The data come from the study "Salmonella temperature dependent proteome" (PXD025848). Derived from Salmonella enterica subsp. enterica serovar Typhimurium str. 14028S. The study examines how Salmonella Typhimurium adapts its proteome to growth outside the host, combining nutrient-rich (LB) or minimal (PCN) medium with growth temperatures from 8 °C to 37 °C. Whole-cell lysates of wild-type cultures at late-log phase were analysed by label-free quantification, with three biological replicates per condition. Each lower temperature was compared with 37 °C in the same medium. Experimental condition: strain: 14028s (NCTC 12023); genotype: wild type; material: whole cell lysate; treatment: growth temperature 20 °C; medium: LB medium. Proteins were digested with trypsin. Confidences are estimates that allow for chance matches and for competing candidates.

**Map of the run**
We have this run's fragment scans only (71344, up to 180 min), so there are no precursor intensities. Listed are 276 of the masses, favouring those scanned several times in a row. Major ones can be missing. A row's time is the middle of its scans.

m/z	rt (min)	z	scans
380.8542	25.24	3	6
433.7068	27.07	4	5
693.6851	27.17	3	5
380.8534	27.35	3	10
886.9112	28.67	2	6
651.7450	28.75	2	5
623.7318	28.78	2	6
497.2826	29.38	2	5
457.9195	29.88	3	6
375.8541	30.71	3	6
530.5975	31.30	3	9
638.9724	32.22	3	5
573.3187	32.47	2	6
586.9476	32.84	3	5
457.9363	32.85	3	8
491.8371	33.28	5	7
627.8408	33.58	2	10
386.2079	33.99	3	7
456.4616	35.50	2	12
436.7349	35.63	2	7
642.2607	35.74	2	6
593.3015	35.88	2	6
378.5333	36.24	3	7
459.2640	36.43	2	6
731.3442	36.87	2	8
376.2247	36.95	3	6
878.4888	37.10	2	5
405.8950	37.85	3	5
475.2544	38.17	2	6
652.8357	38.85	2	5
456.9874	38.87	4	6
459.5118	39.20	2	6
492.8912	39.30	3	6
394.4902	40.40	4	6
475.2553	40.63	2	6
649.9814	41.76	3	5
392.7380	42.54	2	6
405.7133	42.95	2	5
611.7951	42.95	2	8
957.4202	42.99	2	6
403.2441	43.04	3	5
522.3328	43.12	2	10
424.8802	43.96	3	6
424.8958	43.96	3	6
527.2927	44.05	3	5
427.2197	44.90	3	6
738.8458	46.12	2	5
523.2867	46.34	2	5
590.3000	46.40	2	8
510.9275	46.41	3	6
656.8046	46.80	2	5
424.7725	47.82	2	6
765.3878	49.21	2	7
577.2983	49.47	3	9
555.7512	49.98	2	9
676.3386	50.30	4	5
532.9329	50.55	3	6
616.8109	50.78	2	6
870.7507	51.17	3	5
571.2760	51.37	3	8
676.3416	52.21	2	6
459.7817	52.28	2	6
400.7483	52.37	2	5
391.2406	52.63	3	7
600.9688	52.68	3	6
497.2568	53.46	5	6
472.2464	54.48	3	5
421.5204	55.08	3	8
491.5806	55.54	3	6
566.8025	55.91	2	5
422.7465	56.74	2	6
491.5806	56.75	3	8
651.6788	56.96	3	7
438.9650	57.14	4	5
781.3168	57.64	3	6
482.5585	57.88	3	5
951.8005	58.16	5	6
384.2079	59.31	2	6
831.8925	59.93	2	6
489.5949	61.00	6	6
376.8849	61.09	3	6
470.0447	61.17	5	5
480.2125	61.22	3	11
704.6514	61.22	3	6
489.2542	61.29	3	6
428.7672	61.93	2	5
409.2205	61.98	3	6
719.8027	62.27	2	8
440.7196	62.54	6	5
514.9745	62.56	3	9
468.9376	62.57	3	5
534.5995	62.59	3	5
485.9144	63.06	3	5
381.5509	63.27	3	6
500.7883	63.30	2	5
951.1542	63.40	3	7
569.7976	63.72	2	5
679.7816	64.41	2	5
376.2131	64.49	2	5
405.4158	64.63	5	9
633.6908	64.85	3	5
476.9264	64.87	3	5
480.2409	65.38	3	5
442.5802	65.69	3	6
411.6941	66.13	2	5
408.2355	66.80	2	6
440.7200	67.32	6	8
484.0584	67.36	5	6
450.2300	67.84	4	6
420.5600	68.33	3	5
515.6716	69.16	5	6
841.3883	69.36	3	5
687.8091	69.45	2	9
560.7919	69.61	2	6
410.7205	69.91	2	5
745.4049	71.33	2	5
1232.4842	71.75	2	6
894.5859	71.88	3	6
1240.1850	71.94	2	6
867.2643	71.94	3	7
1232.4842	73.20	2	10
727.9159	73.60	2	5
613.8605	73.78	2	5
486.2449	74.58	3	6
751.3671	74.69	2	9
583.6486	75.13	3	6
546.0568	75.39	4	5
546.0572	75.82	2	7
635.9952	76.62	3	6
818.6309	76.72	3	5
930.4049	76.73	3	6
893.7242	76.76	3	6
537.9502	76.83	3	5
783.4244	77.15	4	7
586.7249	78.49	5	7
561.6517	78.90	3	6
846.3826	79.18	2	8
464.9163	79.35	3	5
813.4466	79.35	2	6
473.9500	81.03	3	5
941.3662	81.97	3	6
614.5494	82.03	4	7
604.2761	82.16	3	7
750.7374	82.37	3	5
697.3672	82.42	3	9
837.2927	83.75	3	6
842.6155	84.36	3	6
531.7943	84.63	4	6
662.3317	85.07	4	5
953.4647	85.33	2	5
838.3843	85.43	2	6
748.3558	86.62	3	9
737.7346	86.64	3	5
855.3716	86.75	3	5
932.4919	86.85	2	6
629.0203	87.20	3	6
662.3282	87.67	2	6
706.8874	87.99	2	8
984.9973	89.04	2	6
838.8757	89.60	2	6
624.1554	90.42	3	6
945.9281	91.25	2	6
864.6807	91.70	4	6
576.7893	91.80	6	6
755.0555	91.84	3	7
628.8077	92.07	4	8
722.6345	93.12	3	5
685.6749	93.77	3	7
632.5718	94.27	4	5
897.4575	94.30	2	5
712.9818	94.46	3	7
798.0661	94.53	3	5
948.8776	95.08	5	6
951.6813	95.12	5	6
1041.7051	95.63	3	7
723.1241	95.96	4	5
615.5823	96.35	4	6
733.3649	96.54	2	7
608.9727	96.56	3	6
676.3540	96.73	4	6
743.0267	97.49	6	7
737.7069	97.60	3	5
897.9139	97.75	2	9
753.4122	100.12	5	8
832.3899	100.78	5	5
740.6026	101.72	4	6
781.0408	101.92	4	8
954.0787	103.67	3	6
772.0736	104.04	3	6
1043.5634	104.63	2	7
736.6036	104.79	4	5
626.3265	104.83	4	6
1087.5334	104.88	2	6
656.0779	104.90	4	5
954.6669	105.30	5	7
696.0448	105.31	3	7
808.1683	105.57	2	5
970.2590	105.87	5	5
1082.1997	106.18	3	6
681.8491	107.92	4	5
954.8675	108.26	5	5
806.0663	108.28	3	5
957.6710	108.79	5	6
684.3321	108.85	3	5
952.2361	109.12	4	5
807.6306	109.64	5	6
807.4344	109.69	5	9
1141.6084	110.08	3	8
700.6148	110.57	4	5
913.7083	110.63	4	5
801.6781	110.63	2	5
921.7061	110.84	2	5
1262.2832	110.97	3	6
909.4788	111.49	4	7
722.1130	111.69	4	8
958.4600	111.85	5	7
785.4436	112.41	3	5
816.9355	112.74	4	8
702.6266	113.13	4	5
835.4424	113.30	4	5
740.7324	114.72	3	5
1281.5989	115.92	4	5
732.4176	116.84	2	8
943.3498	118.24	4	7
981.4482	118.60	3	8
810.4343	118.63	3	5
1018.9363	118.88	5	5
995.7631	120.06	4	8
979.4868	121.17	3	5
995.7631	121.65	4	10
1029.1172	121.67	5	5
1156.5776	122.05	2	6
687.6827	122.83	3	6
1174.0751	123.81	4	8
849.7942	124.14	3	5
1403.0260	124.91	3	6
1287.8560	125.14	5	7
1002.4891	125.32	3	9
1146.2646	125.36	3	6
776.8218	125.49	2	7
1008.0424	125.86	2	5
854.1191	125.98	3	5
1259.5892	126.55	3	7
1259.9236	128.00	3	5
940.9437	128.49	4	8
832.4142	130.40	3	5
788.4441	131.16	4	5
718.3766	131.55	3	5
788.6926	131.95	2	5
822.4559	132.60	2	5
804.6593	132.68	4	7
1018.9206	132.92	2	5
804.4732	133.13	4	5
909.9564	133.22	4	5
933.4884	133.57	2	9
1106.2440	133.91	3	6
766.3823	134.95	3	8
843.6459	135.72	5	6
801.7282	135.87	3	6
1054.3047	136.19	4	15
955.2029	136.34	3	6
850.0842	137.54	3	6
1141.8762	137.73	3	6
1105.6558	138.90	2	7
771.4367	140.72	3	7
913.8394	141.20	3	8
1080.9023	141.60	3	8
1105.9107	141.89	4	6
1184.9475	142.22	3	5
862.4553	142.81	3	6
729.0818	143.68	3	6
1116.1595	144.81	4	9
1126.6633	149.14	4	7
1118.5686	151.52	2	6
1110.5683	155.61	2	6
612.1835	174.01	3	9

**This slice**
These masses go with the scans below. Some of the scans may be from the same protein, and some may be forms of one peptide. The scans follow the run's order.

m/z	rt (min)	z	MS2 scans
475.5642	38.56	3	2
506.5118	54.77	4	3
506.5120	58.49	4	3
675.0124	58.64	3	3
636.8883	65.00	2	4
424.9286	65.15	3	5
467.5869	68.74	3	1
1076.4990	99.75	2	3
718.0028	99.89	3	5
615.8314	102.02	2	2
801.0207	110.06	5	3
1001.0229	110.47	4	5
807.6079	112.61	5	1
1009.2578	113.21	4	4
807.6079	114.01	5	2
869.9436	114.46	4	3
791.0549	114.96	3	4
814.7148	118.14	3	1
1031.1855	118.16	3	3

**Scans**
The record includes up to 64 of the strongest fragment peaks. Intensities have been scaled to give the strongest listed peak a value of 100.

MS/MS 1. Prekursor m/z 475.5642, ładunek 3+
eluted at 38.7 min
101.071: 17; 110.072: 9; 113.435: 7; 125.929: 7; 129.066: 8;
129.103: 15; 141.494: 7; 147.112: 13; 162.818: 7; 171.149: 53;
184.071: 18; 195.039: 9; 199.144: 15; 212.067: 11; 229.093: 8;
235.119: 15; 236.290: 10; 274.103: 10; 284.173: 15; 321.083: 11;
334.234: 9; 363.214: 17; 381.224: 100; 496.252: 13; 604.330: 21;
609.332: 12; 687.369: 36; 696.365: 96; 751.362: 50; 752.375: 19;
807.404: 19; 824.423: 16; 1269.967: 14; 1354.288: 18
Assigned peaks:
mz,ion
147.11,y1 +K
284.17,y2 +H
381.22,y3 +P
496.25,y4 +D
609.33,y5 +L
696.37,y6 +S
824.42,y7 +Q
229.09,b2 +NN
129.10,y1-H2O
363.21,y3-H2O
807.40,y7-NH3
212.07,b2-NH3
235.12,int PH
274.10,int GSE
101.07,immonium Q
110.07,immonium H
Peptide: NNGSEVQSLDPHK - 99%
Protein: Periplasmic oligopeptide-binding protein OppA (oppA, P06202)

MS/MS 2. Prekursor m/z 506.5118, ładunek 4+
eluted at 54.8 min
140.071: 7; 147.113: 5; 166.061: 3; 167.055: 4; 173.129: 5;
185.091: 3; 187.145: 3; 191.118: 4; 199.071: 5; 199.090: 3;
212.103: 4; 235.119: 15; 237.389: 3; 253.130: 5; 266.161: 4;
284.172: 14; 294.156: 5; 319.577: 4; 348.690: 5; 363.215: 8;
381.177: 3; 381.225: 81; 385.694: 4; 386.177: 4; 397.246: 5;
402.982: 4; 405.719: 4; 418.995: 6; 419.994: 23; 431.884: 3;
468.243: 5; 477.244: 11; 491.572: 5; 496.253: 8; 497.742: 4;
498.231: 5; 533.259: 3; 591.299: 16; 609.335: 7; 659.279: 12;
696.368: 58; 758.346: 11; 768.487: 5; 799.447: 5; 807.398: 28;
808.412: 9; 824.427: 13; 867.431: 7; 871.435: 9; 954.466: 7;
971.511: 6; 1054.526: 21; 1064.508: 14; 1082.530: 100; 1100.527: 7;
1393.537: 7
Compared with scan 1, the neutral mass is about 598.35 Da heavier. Shared peaks include that scan's y1, y2, y3, y4, y5, y6 and y7.
Assigned peaks:
mz,ion
147.11,y1 +K
284.17,y2 +H
381.23,y3 +P
191.12,y3^2+
496.25,y4 +D
609.34,y5 +L
696.37,y6 +S
348.69,y6^2+
824.43,y7 +Q
1100.53,b10
266.16,y2-H2O
363.22,y3-H2O
807.40,y7-NH3
212.10,b2-H2O
867.43,b8-NH3
954.47,b9-NH3
477.24,b9-H2O^2+
1082.53,b10-H2O
591.30,b11-H2O^2+
235.12,int PH
386.18,int RNN(deam)
Peptide: QTLVRNN(deam)GSEVQSLDPHK - 70%; else QTLVRN(deam)NGSEVQSLDPHK - 20%
Protein: Periplasmic oligopeptide-binding protein OppA (oppA, P06202)

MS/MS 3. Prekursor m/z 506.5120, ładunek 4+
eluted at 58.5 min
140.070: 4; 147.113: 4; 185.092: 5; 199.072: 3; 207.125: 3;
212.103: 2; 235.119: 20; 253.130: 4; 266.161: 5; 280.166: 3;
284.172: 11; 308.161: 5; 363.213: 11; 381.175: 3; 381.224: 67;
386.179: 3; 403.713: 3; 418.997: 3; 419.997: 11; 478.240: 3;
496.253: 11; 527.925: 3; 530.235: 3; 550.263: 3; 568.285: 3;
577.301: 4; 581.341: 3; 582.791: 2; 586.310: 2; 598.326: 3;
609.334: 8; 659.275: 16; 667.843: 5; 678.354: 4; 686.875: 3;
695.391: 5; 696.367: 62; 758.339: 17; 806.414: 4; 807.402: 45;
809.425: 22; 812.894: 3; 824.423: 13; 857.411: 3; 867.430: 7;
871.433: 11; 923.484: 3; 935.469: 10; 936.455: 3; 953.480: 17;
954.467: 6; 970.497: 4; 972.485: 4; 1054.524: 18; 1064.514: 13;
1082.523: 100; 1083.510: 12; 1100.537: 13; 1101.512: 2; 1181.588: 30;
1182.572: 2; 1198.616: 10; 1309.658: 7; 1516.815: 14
Relative to scan 1, the neutral mass is about 598.35 Da heavier. The peaks in common include scan 1's y1, y2, y3, y4, y5, y6 and y7.
Assigned peaks:
mz,ion
147.11,y1 +K
284.17,y2 +H
381.22,y3 +P
496.25,y4 +D
609.33,y5 +L
696.37,y6 +S
824.42,y7 +Q
923.48,y8 +V
527.93,y14^3+
1100.54,b10
266.16,y2-H2O
363.21,y3-H2O
478.24,y4-H2O
678.35,y6-H2O
806.41,y7-H2O
807.40,y7-NH3
403.71,y7-H2O^2+
212.10,b2-H2O
581.34,b5-NH3
695.39,b6-NH3
809.43,b7-H2O
867.43,b8-NH3
953.48,b9-H2O
954.47,b9-NH3
1082.52,b10-H2O
1083.51,b10-NH3
1181.59,b11-H2O
1182.57,b11-NH3
1309.66,b12-H2O
812.89,b15-H2O^2+
207.13,int PH-CO
235.12,int PH
386.18,int RNN(deam)
Peptide: QTLVRNN(deam)GSEVQSLDPHK - 75%; else QTLVRN(deam)NGSEVQSLDPHK - 20%
Protein: Periplasmic oligopeptide-binding protein OppA (oppA, P06202)

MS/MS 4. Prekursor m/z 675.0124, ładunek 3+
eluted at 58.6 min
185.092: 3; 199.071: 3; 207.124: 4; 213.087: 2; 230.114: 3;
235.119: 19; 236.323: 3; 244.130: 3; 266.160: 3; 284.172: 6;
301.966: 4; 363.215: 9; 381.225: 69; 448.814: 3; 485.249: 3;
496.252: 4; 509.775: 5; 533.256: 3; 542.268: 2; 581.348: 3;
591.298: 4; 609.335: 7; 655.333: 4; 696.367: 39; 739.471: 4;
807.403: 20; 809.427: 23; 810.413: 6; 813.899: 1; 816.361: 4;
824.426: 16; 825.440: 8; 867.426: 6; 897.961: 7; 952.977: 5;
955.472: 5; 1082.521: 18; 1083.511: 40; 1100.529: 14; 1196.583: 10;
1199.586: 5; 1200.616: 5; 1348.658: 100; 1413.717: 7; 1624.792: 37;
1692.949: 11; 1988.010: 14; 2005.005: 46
Compared with scan 1, this peptide measures about 598.34 Da heavier. Recurring here: scan 1's y2, y3, y4, y5, y6 and y7.
Assigned peaks:
mz,ion
284.17,y2 +HK
381.23,y3 +P
496.25,y4 +D
609.34,y5 +L
696.37,y6 +S
824.43,y7 +Q
1196.58,y11
230.11,b2 +QT
1100.53,b10
266.16,y2-H2O
363.22,y3-H2O
807.40,y7-NH3
213.09,b2-NH3
581.35,b5-NH3
809.43,b7-H2O
810.41,b7-NH3
867.43,b8-NH3
1082.52,b10-H2O
1083.51,b10-NH3
591.30,b11-H2O^2+
655.33,b12-H2O^2+
1624.79,b15-H2O
207.12,int PH-CO
235.12,int PH
485.25,int VRNN(deam)
Peptide: QTLVRNN(deam)GSEVQSLDPHK - 80%; else QTLVRN(deam)NGSEVQSLDPHK - 10%
Protein: Periplasmic oligopeptide-binding protein OppA (oppA, P06202)

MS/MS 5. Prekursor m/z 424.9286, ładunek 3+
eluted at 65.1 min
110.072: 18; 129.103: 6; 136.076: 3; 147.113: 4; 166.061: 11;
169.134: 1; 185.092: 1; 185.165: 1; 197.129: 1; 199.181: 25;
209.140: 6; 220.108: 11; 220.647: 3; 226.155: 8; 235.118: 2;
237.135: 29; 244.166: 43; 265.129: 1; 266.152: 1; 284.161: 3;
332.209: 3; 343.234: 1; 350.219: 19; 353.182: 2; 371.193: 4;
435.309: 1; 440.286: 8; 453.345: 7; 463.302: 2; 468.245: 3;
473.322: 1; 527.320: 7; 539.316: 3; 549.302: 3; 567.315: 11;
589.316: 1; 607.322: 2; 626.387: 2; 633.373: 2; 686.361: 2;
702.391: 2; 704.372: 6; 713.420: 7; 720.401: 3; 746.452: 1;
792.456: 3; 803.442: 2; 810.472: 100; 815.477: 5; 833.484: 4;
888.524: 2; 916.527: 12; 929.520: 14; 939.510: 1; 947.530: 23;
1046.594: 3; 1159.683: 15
Assigned peaks:
mz,ion
147.11,y1 +K
244.17,y2 +P
343.23,y3 +V
440.29,y4 +P
220.65,y4^2+
527.32,y5 +S
626.39,y6 +V
713.42,y7 +S
810.47,y8 +P
947.53,y9 +H
1046.59,y10 +V
1159.68,y11 +L
463.30,b4
746.45,b7 +PSV
833.48,b8 +S
129.10,y1-H2O
226.16,y2-H2O
792.46,y8-H2O
929.52,y9-H2O
815.48,b8-H2O
199.18,a2
435.31,a4
169.13,int PV-CO
185.09,int PS
197.13,int PV
209.14,int VH-CO
235.12,int HP
237.14,int VH
266.15,int PSV-H2O
284.16,int PSV
350.22,int LVH
371.19,int PSVS
468.25,int PSVSP
567.32,int PSVSPV
110.07,immonium H
Peptide: LLVHPSVSPVPK - 99%
Protein: Periplasmic oligopeptide-binding protein OppA (oppA, P06202)

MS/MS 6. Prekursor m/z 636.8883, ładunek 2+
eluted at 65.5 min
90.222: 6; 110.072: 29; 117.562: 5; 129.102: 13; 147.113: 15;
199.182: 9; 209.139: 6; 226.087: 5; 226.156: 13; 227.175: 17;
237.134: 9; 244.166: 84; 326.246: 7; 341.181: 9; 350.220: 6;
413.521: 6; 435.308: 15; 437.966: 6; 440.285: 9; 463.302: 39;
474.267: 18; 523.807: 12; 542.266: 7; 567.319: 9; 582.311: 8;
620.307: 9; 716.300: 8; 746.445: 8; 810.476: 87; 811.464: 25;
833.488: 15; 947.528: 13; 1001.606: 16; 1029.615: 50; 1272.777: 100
Same neutral mass as scan 5, in a different charge state and at about the same time. Shared peaks include scan 5's b4, b7, b8, y1, y2, y4, y8 and y9.
Assigned peaks:
mz,ion
147.11,y1 +K
244.17,y2 +P
440.29,y4 +PV
810.48,y8
947.53,y9 +H
474.27,y9^2+
523.81,y10^2+ +V
227.18,b2 +LL
326.25,b3 +V
463.30,b4 +H
746.45,b7 +PSV
833.49,b8 +S
1029.62,b10 +PV
129.10,y1-H2O
226.16,y2-H2O
199.18,a2
435.31,a4
209.14,int VH-CO
237.13,int VH
350.22,int LVH
110.07,immonium H
Peptide: LLVHPSVSPVPK - 99%
Protein: Periplasmic oligopeptide-binding protein OppA (oppA, P06202)

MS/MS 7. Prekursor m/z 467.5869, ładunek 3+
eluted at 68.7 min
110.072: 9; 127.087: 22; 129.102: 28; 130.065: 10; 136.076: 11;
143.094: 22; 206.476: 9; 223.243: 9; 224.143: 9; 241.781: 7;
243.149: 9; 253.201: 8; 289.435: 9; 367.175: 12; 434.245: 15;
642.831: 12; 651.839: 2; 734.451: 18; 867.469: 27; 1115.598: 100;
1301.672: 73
Assigned peaks:
mz,ion
867.47,y7
434.25,y7^2+
1115.60,y9 +TF
1301.67,y10 +W
129.10,y1-H2O
642.83,y10-NH3^2+
110.07,immonium H
Peptide: VWTFHLRENAK - 90%
Protein: Periplasmic oligopeptide-binding protein OppA (oppA, P06202)

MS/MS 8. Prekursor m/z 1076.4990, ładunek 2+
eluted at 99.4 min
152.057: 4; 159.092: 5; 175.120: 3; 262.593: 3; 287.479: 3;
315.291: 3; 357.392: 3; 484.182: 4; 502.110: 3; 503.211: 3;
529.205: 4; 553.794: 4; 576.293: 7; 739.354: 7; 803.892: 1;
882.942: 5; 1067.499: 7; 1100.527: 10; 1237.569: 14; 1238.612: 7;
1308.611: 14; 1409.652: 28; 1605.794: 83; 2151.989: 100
Assigned peaks:
mz,ion
175.12,y1 +R
576.29,y4 +SWQ
739.35,y5 +Y
1100.53,y8 +DFV
1237.57,y9 +H
1308.61,y10 +A
1409.65,y11 +T
1605.79,y13 +PV
529.21,b5-H2O
1067.50,precursor-H2O^2+
2151.99,precursor
159.09,immonium W
Peptide: WSDGTPVTAHDFVYSWQR - 90%
Protein: Periplasmic oligopeptide-binding protein OppA (oppA, P06202)

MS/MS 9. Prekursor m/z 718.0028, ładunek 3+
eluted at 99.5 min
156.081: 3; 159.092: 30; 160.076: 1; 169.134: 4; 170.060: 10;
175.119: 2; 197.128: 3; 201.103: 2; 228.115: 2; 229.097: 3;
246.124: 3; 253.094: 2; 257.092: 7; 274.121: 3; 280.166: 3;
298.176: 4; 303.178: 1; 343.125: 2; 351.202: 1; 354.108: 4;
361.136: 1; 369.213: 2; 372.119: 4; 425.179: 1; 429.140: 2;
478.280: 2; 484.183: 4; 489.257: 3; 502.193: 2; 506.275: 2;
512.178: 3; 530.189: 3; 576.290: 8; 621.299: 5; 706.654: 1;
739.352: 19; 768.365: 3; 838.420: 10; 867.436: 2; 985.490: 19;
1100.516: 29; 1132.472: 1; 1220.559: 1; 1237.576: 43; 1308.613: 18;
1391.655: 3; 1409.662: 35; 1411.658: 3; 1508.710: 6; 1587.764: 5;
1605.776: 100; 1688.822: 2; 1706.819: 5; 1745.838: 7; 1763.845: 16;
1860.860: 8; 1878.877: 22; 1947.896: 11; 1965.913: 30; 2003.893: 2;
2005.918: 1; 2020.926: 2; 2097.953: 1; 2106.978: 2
The same neutral mass as scan 8, at another charge and at about the same time. Recurring here: that scan's y1, y4, y5, y8, y9, y10, y11 and y13.
Assigned peaks:
mz,ion
175.12,y1 +R
303.18,y2 +Q
489.26,y3 +W
576.29,y4 +S
739.35,y5 +Y
838.42,y6 +V
985.49,y7 +F
1100.52,y8 +D
1237.58,y9 +H
1308.61,y10 +A
1409.66,y11 +T
1605.78,y13 +PV
1706.82,y14 +T
1763.85,y15 +G
1878.88,y16 +D
1965.91,y17 +S
274.12,b2 +WS
1220.56,y9-NH3
1391.66,y11-H2O
1587.76,y13-H2O
1688.82,y14-H2O
1745.84,y15-H2O
1860.86,y16-H2O
1947.90,y17-H2O
246.12,a2
169.13,int PV-CO
197.13,int PV
253.09,int HD
280.17,int TPV-H2O
298.18,int TPV
361.14,int SDGT
369.21,int PVTA
425.18,int TAHD
506.28,int PVTAH
621.30,int PVTAHD
159.09,immonium W
Peptide: WSDGTPVTAHDFVYSWQR - 99%
Protein: Periplasmic oligopeptide-binding protein OppA (oppA, P06202)

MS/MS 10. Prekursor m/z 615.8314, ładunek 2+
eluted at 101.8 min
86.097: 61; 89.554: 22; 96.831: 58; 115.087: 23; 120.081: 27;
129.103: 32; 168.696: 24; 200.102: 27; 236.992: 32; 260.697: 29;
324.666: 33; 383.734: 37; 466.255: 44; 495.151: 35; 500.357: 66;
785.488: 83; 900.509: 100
Assigned peaks:
mz,ion
500.36,y4
785.49,y7 +AVD
900.51,y8 +D
200.10,b3 +AAG
115.09,a2
86.10,immonium L/I
Peptide: AAGMDAVDVRLL - 90%
Protein: Fructose-1-phosphatase (yqaB, A0A0F6B5N0)

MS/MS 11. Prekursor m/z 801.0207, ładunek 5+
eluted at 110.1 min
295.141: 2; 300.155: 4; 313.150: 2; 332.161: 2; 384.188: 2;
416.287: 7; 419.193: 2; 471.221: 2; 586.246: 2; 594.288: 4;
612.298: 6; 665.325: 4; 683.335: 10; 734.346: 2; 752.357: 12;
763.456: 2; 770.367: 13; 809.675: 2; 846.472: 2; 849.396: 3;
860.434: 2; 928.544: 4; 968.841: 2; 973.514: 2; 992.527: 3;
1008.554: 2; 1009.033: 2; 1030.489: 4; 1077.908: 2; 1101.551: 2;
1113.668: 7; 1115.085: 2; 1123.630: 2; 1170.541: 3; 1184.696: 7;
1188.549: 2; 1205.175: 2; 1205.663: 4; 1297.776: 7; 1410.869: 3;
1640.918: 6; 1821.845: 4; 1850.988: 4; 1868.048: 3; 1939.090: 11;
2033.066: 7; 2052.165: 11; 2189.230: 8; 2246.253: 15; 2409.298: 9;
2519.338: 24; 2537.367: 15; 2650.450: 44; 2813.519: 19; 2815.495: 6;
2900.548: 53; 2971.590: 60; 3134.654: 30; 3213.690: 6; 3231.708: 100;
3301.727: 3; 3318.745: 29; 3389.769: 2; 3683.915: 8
Assigned peaks:
mz,ion
416.29,y4
928.54,y9
1113.67,y11 +GK
1184.70,y12 +A
1297.78,y13 +I
1410.87,y14 +I
763.46,y15^2+ +D
1640.92,y16 +D
1868.05,y18 +NI
1939.09,y19 +A
2052.17,y20 +I
2189.23,y21 +H
2246.25,y22 +G
1123.63,y22^2+
2409.30,y23 +Y
2537.37,y24 +Q
2650.45,y25 +L
2813.52,y26 +Y
2900.55,y27 +S
2971.59,y28 +A
3134.65,y29 +Y
3231.71,y30 +P
1077.91,y30^3+
3318.75,y31 +S
3389.77,y32 +A
300.16,b3 +LAD
612.30,b6 +PNT
683.34,b7 +A
770.37,b8 +S
1030.49,b10 +PY
1188.55,b12 +AS
2519.34,y24-H2O
3213.69,y30-H2O
3301.73,y31-NH3
3683.92,y35-H2O
594.29,b6-H2O
665.33,b7-H2O
752.36,b8-H2O
1170.54,b12-H2O
295.14,int PNT-H2O
313.15,int PNT
332.16,int PYA
384.19,int PNTA
419.19,int ASPY
471.22,int PNTAS
Peptide: LADPNTASPYASYLQYGHIANIDDIIAGKKPATDLGVK - 99%
Protein: Periplasmic oligopeptide-binding protein OppA (oppA, P06202)

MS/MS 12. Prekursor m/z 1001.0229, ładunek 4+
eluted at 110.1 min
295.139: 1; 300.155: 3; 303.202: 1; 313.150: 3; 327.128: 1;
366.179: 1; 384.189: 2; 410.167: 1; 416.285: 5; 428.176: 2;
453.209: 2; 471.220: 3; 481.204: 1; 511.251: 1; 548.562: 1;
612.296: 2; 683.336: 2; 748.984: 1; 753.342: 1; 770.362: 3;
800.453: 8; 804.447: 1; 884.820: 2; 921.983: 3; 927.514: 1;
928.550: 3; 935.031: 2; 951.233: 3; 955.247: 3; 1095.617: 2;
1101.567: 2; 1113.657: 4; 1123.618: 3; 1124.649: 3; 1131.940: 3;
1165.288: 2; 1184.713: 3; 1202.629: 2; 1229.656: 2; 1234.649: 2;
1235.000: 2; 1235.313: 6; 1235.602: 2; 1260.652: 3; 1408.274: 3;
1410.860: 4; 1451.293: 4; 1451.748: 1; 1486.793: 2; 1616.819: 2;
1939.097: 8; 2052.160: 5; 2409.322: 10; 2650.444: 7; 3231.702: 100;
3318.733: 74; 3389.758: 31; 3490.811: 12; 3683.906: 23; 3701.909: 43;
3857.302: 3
The same neutral mass as scan 11, in a different charge state and at about the same time. Shared peaks include scan 11's y19, y20, y22^2+, y23, y25, y30, y31 and y32.
Assigned peaks:
mz,ion
303.20,y3 +GVK
416.29,y4 +L
800.45,y8
928.55,y9 +K
1113.66,y11 +GK
1184.71,y12 +A
1410.86,y14 +II
1939.10,y19
2052.16,y20 +I
1123.62,y22^2+ +GH
2409.32,y23 +Y
2650.44,y25 +LQ
3231.70,y30
3318.73,y31 +S
3389.76,y32 +A
3490.81,y33 +T
3701.91,y35 +PN
1234.65,y35^3+
300.16,b3 +LAD
511.25,b5 +PN
612.30,b6 +T
683.34,b7 +A
770.36,b8 +S
1260.65,y24-NH3^2+
3683.91,y35-H2O
753.34,b8-NH3
295.14,int PNT-H2O
313.15,int PNT
327.13,int DPN
384.19,int PNTA
428.18,int DPNT
471.22,int PNTAS
Peptide: LADPNTASPYASYLQYGHIANIDDIIAGKKPATDLGVK - 90%
Protein: Periplasmic oligopeptide-binding protein OppA (oppA, P06202)

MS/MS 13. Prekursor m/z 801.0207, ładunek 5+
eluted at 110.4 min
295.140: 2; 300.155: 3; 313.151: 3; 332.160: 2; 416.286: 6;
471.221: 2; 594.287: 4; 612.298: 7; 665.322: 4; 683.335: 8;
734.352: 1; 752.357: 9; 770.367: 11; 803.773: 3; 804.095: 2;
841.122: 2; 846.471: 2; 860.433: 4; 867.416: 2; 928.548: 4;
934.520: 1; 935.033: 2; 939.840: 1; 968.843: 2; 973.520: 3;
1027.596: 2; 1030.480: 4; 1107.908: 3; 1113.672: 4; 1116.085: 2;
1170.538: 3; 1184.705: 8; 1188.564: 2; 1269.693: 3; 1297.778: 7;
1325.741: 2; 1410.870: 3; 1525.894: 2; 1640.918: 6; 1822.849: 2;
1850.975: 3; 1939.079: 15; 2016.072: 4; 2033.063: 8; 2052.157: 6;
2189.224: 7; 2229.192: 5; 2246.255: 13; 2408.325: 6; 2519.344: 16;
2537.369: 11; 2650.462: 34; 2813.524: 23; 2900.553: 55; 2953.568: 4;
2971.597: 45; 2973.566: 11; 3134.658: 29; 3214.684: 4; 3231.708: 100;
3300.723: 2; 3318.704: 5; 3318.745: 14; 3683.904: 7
The same precursor as scan 11 and at about the same time. Shared peaks include scan 11's y24, y25, y26, y27, y28, y29, y30 and y31.
Assigned peaks:
mz,ion
416.29,y4
928.55,y9
1113.67,y11 +GK
1184.71,y12 +A
1297.78,y13 +I
1410.87,y14 +I
1525.89,y15 +D
1640.92,y16 +D
934.52,y18^2+ +NI
1939.08,y19 +A
2052.16,y20 +I
2189.22,y21 +H
2246.26,y22 +G
803.77,y23^3+ +Y
2537.37,y24 +Q
846.47,y24^3+
2650.46,y25 +L
1325.74,y25^2+
2813.52,y26 +Y
2900.55,y27 +S
2971.60,y28 +A
3134.66,y29 +Y
3231.71,y30 +P
3318.75,y31 +S
300.16,b3 +LAD
612.30,b6 +PNT
683.34,b7 +A
770.37,b8 +S
867.42,b9 +P
1030.48,b10 +Y
1188.56,b12 +AS
2229.19,y22-NH3
2519.34,y24-H2O
2953.57,y28-H2O
3214.68,y30-NH3
3300.72,y31-H2O
3683.90,y35-H2O
594.29,b6-H2O
665.32,b7-H2O
752.36,b8-H2O
1170.54,b12-H2O
295.14,int PNT-H2O
313.15,int PNT
332.16,int PYA
471.22,int PNTAS
Peptide: LADPNTASPYASYLQYGHIANIDDIIAGKKPATDLGVK - 99%
Protein: Periplasmic oligopeptide-binding protein OppA (oppA, P06202)

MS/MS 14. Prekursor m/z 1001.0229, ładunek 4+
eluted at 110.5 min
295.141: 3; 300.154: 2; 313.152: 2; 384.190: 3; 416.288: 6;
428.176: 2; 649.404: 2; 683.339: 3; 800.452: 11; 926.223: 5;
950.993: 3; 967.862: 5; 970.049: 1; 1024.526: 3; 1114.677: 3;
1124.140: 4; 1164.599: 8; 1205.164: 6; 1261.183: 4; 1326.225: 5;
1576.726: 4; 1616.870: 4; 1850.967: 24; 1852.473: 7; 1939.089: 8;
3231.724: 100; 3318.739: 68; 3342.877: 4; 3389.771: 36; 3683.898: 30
Same precursor as scan 12 and at about the same time. The peaks in common include that scan's b3, b7, y4, y8, y19, y30, y31 and y32.
Assigned peaks:
mz,ion
416.29,y4
800.45,y8
1939.09,y19
970.05,y19^2+
1205.16,y23^2+
3231.72,y30
3318.74,y31 +S
3389.77,y32 +A
300.15,b3 +LAD
683.34,b7
3683.90,y35-H2O
295.14,int PNT-H2O
313.15,int PNT
384.19,int PNTA
428.18,int DPNT
Peptide: LADPNTASPYASYLQYGHIANIDDIIAGKKPATDLGVK - 60%; else anything else - 40%
Protein: Periplasmic oligopeptide-binding protein OppA (oppA, P06202), if the peptide is right

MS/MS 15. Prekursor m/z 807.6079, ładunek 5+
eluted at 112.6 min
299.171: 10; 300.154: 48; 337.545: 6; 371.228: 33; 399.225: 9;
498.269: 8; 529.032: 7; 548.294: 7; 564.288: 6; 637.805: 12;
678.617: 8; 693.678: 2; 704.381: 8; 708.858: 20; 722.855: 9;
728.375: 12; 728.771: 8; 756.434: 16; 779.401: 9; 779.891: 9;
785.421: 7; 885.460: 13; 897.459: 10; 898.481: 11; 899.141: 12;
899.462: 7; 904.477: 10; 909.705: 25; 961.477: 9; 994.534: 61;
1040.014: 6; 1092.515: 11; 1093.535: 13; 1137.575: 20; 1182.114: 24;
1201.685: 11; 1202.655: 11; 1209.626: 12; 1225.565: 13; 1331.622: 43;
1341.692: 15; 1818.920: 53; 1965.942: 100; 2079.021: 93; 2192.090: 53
Assigned peaks:
mz,ion
704.38,y5
1341.69,y12
1965.94,y18
2079.02,y19 +I
1040.01,y19^2+
693.68,y19^3+
2192.09,y20 +L
300.15,b3 +IEG
399.23,b4 +V
371.23,a4
Peptide: IEGVPESNVSRDLFEGLLISDVEGHPSPGVAEKWENK - 60%; else anything else - 40%
Protein: Periplasmic oligopeptide-binding protein OppA (oppA, P06202), if the peptide is right

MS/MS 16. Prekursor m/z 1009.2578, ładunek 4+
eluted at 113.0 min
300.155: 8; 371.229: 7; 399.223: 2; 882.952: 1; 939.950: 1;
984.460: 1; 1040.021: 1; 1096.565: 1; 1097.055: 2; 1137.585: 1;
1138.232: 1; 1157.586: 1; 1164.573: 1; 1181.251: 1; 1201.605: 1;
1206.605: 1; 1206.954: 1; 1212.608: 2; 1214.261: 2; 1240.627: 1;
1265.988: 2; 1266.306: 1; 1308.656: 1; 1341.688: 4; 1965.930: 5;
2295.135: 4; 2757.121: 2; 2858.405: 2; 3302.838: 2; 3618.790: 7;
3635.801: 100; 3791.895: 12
Assigned peaks:
mz,ion
1157.59,y10
1341.69,y12 +PS
939.95,y17^2+
1965.93,y18 +S
1040.02,y19^2+ +I
1096.57,y20^2+ +L
3635.80,y33
1212.61,y33^3+
3791.90,y35 +GV
300.16,b3 +IEG
399.22,b4 +V
3618.79,y33-NH3
371.23,a4
Peptide: IEGVPESNVSRDLFEGLLISDVEGHPSPGVAEKWENK - 90%
Protein: Periplasmic oligopeptide-binding protein OppA (oppA, P06202)

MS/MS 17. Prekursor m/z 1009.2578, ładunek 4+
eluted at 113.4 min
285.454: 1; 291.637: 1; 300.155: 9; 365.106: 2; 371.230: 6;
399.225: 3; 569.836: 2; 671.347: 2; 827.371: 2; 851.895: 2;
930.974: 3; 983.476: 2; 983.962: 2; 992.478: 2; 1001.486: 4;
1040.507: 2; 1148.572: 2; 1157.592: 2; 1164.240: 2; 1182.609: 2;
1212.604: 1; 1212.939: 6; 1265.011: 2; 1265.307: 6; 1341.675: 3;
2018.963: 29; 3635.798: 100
Same precursor as scan 16 and at about the same time. Recurring here: that scan's b3, b4, y10, y12, y33 and y33^3+.
Assigned peaks:
mz,ion
1157.59,y10
1341.68,y12 +PS
671.35,y12^2+
983.48,y18^2+
3635.80,y33
1212.60,y33^3+
300.16,b3 +IEG
399.23,b4 +V
371.23,a4
Peptide: IEGVPESNVSRDLFEGLLISDVEGHPSPGVAEKWENK - 60%; else anything else - 40%
Protein: Periplasmic oligopeptide-binding protein OppA (oppA, P06202), if the peptide is right

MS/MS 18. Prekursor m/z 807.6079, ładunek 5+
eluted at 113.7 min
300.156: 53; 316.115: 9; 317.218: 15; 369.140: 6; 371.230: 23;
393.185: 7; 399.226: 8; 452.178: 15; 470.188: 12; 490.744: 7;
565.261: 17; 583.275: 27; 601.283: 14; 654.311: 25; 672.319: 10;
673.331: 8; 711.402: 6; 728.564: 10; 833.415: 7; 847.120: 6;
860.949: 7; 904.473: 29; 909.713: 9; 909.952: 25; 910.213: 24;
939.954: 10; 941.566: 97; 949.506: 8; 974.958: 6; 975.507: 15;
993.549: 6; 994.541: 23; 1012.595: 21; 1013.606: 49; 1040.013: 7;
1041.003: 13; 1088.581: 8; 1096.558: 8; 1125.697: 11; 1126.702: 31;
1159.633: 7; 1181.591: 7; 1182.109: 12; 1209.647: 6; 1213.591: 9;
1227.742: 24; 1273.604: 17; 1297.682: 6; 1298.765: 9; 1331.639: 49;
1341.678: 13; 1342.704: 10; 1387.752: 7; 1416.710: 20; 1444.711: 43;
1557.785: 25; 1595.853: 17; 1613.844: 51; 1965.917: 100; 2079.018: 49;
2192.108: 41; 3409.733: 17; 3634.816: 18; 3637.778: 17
The same neutral mass as scan 16, at another charge. Shared peaks include scan 16's b3, b4, y12, y17^2+, y18, y19^2+ and y20^2+.
Assigned peaks:
mz,ion
833.42,y6
1341.68,y12
939.95,y17^2+
1965.92,y18 +S
2079.02,y19 +I
1040.01,y19^2+
2192.11,y20 +L
1096.56,y20^2+
1181.59,y22^2+ +GL
3409.73,y31
300.16,b3 +IEG
399.23,b4 +V
974.96,y18-NH3^2+
371.23,a4
Peptide: IEGVPESNVSRDLFEGLLISDVEGHPSPGVAEKWENK - 90%
Protein: Periplasmic oligopeptide-binding protein OppA (oppA, P06202)
Likely also present: EGEATLAPSLDLVGKI, charge 2, m/z 806.94; its peaks: b3 316.12, y3 317.22, b6 601.28, b7 672.32, y9 941.57, y11 1125.70

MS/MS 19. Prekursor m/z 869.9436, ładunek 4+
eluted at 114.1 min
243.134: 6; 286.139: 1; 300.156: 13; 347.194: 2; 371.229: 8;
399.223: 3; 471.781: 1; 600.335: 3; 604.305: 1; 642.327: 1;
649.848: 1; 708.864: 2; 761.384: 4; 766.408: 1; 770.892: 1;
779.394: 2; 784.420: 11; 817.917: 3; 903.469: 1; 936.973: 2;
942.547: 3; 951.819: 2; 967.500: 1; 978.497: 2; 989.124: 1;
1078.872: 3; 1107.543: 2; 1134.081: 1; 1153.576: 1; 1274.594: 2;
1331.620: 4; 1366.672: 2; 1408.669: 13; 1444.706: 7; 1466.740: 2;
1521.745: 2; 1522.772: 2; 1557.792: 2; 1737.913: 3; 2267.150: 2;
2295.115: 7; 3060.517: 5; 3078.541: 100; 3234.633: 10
Relative to scan 16, the neutral mass is about 557.26 Da lighter. Recurring here: that scan's b3 and b4. Shifted by that mass, divided by the ion's charge: scan 16's y10 to 600.34 (y6 here), y12 to 784.42 (y8 here), y18 to 1408.67 (y14 here), y19^2+ to 761.38 (y15^2+ here), y20^2+ to 817.92 (y16^2+ here).
Assigned peaks:
mz,ion
347.19,y3 +AEK
600.34,y6 +PGV
784.42,y8 +PS
978.50,y10 +GH
1107.54,y11 +E
1408.67,y14 +SDV
1521.75,y15 +I
761.38,y15^2+
817.92,y16^2+ +L
967.50,y19^2+ +EGL
3078.54,y29
3234.63,y31 +GV
1078.87,y31^3+
243.13,b2 +IE
300.16,b3 +G
399.22,b4 +V
766.41,y8-H2O
903.47,y9-H2O
3060.52,y29-H2O
371.23,a4
286.14,int EGV
Peptide: IEGVPESNVSRDLFEGLLISDVEGHPSPGVAEK - 90%
Protein: Periplasmic oligopeptide-binding protein OppA (oppA, P06202)

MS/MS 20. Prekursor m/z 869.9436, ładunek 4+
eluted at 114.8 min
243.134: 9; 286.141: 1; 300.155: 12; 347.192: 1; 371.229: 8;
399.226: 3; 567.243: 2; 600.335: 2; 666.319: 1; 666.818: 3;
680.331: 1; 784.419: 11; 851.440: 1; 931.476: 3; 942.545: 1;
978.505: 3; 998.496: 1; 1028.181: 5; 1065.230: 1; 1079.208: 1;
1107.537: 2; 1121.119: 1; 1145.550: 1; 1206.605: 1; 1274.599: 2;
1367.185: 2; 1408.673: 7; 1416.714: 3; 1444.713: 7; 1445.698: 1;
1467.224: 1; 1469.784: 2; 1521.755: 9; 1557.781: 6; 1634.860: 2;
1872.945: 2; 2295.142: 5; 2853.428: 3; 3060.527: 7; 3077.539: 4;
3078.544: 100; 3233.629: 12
The same precursor as scan 19. Shared peaks include that scan's y3, y6, y8, y10, y11, y14, y15 and y29.
Assigned peaks:
mz,ion
347.19,y3 +AEK
600.34,y6 +PGV
784.42,y8 +PS
978.51,y10 +GH
1107.54,y11 +E
1206.61,y12 +V
1408.67,y14 +SD
1521.76,y15 +I
851.44,y24^3+
3078.54,y29
243.13,b2 +IE
300.16,b3 +G
399.23,b4 +V
3060.53,y29-H2O
371.23,a4
286.14,int EGV
Peptide: IEGVPESNVSRDLFEGLLISDVEGHPSPGVAEK - 90%
Protein: Periplasmic oligopeptide-binding protein OppA (oppA, P06202)

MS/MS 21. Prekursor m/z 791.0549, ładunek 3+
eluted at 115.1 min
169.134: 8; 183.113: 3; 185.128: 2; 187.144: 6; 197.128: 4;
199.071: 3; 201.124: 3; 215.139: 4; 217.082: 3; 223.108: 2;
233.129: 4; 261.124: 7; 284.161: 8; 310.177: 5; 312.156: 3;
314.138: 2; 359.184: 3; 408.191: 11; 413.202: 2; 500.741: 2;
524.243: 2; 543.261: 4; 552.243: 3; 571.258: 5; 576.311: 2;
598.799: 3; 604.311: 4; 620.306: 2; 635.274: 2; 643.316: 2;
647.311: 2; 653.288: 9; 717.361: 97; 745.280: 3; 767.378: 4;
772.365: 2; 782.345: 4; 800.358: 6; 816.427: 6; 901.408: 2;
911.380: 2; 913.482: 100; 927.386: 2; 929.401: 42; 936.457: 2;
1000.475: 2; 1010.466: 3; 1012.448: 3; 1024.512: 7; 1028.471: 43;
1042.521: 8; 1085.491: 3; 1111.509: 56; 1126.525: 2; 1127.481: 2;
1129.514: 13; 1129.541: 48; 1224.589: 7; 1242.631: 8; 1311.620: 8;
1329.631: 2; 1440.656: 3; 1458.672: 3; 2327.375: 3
Assigned peaks:
mz,ion
310.18,y2 +YK
620.31,y4 +YF
717.36,y5 +P
359.18,y5^2+
816.43,y6 +V
913.48,y7 +P
1042.52,y8 +E
1242.63,y10 +LS
767.38,y19^3+
185.13,b2 +AL
552.24,b5 +DDH
653.29,b6 +T
800.36,b7 +F
929.40,b8 +E
1028.47,b9 +V
1129.51,b10 +T
1329.63,b12 +LS
1458.67,b13 +E
1024.51,y8-H2O
635.27,b6-H2O
782.35,b7-H2O
911.38,b8-H2O
1010.47,b9-H2O
1111.51,b10-H2O
1224.59,b11-H2O
1311.62,b12-H2O
1440.66,b13-H2O
524.24,a5
772.37,a7
901.41,a8
1000.48,a9
169.13,int PV-CO
183.11,int VT-H2O
187.14,int TL-CO
197.13,int PV
199.07,int SE-H2O
201.12,int VT
215.14,int TL
217.08,int SE
233.13,int PY-CO
261.12,int PY
408.19,int PYF
413.20,int SEPV
571.26,int PYFY
604.31,int PVPYF
Peptide: ALDDHTFEVTLSEPVPYFYK - 99%
Protein: Periplasmic oligopeptide-binding protein OppA (oppA, P06202)

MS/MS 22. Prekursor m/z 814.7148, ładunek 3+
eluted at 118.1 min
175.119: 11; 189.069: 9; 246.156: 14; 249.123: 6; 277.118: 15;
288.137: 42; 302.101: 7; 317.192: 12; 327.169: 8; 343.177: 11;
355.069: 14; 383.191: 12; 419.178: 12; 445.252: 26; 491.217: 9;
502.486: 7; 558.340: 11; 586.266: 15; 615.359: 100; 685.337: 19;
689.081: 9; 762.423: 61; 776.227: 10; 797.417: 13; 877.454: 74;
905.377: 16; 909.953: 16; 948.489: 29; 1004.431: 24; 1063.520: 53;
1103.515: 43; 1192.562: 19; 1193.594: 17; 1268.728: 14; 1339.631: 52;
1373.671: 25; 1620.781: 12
Assigned peaks:
mz,ion
175.12,y1 +R
246.16,y2 +A
317.19,y3 +A
445.25,y4 +Q
558.34,y5 +L
615.36,y6 +G
762.42,y7 +F
877.45,y8 +D
948.49,y9 +A
1063.52,y10 +D
1192.56,y11 +E
1339.63,y12 +F
189.07,b2 +MG
288.14,b3 +V
419.18,b4 +M
905.38,b8
1004.43,b9 +V
1103.52,b10 +V
249.12,int FE-CO
277.12,int FE
302.10,int DAD
327.17,int PTQ
491.22,int VFED
586.27,int PTQC(cam)V
685.34,int PTQC(cam)VV
Peptide: MGVMPTQC(cam)VVFEDADFGLQAAR - 99%
Protein: Fructose-1-phosphatase (yqaB, A0A0F6B5N0)

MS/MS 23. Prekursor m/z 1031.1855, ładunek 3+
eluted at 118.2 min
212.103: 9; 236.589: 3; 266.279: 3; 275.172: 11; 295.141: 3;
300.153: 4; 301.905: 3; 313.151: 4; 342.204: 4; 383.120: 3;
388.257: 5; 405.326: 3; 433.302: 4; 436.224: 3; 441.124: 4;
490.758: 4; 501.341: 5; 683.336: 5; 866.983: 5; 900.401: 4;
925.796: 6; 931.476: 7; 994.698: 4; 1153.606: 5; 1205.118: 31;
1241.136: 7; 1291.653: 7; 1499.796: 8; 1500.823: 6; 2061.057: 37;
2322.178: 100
Relative to scan 12, the neutral mass is about 909.53 Da lighter. Shared peaks include scan 12's b3 and b7. Moved by the same mass, divided by the ion's charge: that scan's y14 to 501.34 (y5 here), y23 to 1499.80 (y14 here), y30 to 2322.18 (y21 here), y35^3+ to 931.48 (y26^3+ here).
Assigned peaks:
mz,ion
275.17,y3 +AGK
388.26,y4 +I
501.34,y5 +I
1499.80,y14
2322.18,y21
1205.12,y22^2+ +S
931.48,y26^3+
300.15,b3 +LAD
683.34,b7
212.10,int PN
295.14,int PNT-H2O
313.15,int PNT
342.20,int DII
Peptide: LADPNTASPYASYLQYGHIANIDDIIAGK - 90%
Protein: Periplasmic oligopeptide-binding protein OppA (oppA, P06202)

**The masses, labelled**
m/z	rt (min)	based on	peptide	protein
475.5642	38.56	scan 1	NNGSEVQSLDPHK	oppA
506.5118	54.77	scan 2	QTLVRNN(deam)GSEVQSLDPHK (uncertain)	oppA
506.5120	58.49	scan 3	QTLVRNN(deam)GSEVQSLDPHK (site uncertain)	oppA
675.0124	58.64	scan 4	QTLVRNN(deam)GSEVQSLDPHK (uncertain)	oppA
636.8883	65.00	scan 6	LLVHPSVSPVPK	oppA
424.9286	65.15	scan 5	LLVHPSVSPVPK	oppA
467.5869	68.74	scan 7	VWTFHLRENAK	oppA
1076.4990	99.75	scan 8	WSDGTPVTAHDFVYSWQR	oppA
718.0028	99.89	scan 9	WSDGTPVTAHDFVYSWQR	oppA
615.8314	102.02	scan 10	AAGMDAVDVRLL	yqaB
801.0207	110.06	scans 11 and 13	LADPNTASPYASYLQYGHIANIDDIIAGKKPATDLGVK	oppA
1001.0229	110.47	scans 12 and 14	LADPNTASPYASYLQYGHIANIDDIIAGKKPATDLGVK	oppA
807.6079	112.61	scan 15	IEGVPESNVSRDLFEGLLISDVEGHPSPGVAEKWENK (uncertain)	oppA, if the peptide is right
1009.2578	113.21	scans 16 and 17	IEGVPESNVSRDLFEGLLISDVEGHPSPGVAEKWENK	oppA
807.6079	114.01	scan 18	IEGVPESNVSRDLFEGLLISDVEGHPSPGVAEKWENK	oppA
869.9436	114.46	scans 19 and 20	IEGVPESNVSRDLFEGLLISDVEGHPSPGVAEK	oppA
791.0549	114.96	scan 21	ALDDHTFEVTLSEPVPYFYK	oppA
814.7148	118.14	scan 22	MGVMPTQC(cam)VVFEDADFGLQAAR	yqaB
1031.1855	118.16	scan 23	LADPNTASPYASYLQYGHIANIDDIIAGK	oppA

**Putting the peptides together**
- Scans 1, 2, 3, 4, 5, 6, 7, 8, 9, 11, 12, 13, 16, 18, 19, 20, 21 and 23: 10 peptides of Periplasmic oligopeptide-binding protein OppA (oppA, P06202). These scans cover residues 39-93 and 97-195 of its 543 residues. Scans 14, 15 and 17 may belong here too.
- Scans 10 and 22: 2 peptides of Fructose-1-phosphatase (yqaB, A0A0F6B5N0). These scans cover residues 155-188 of its 188 residues.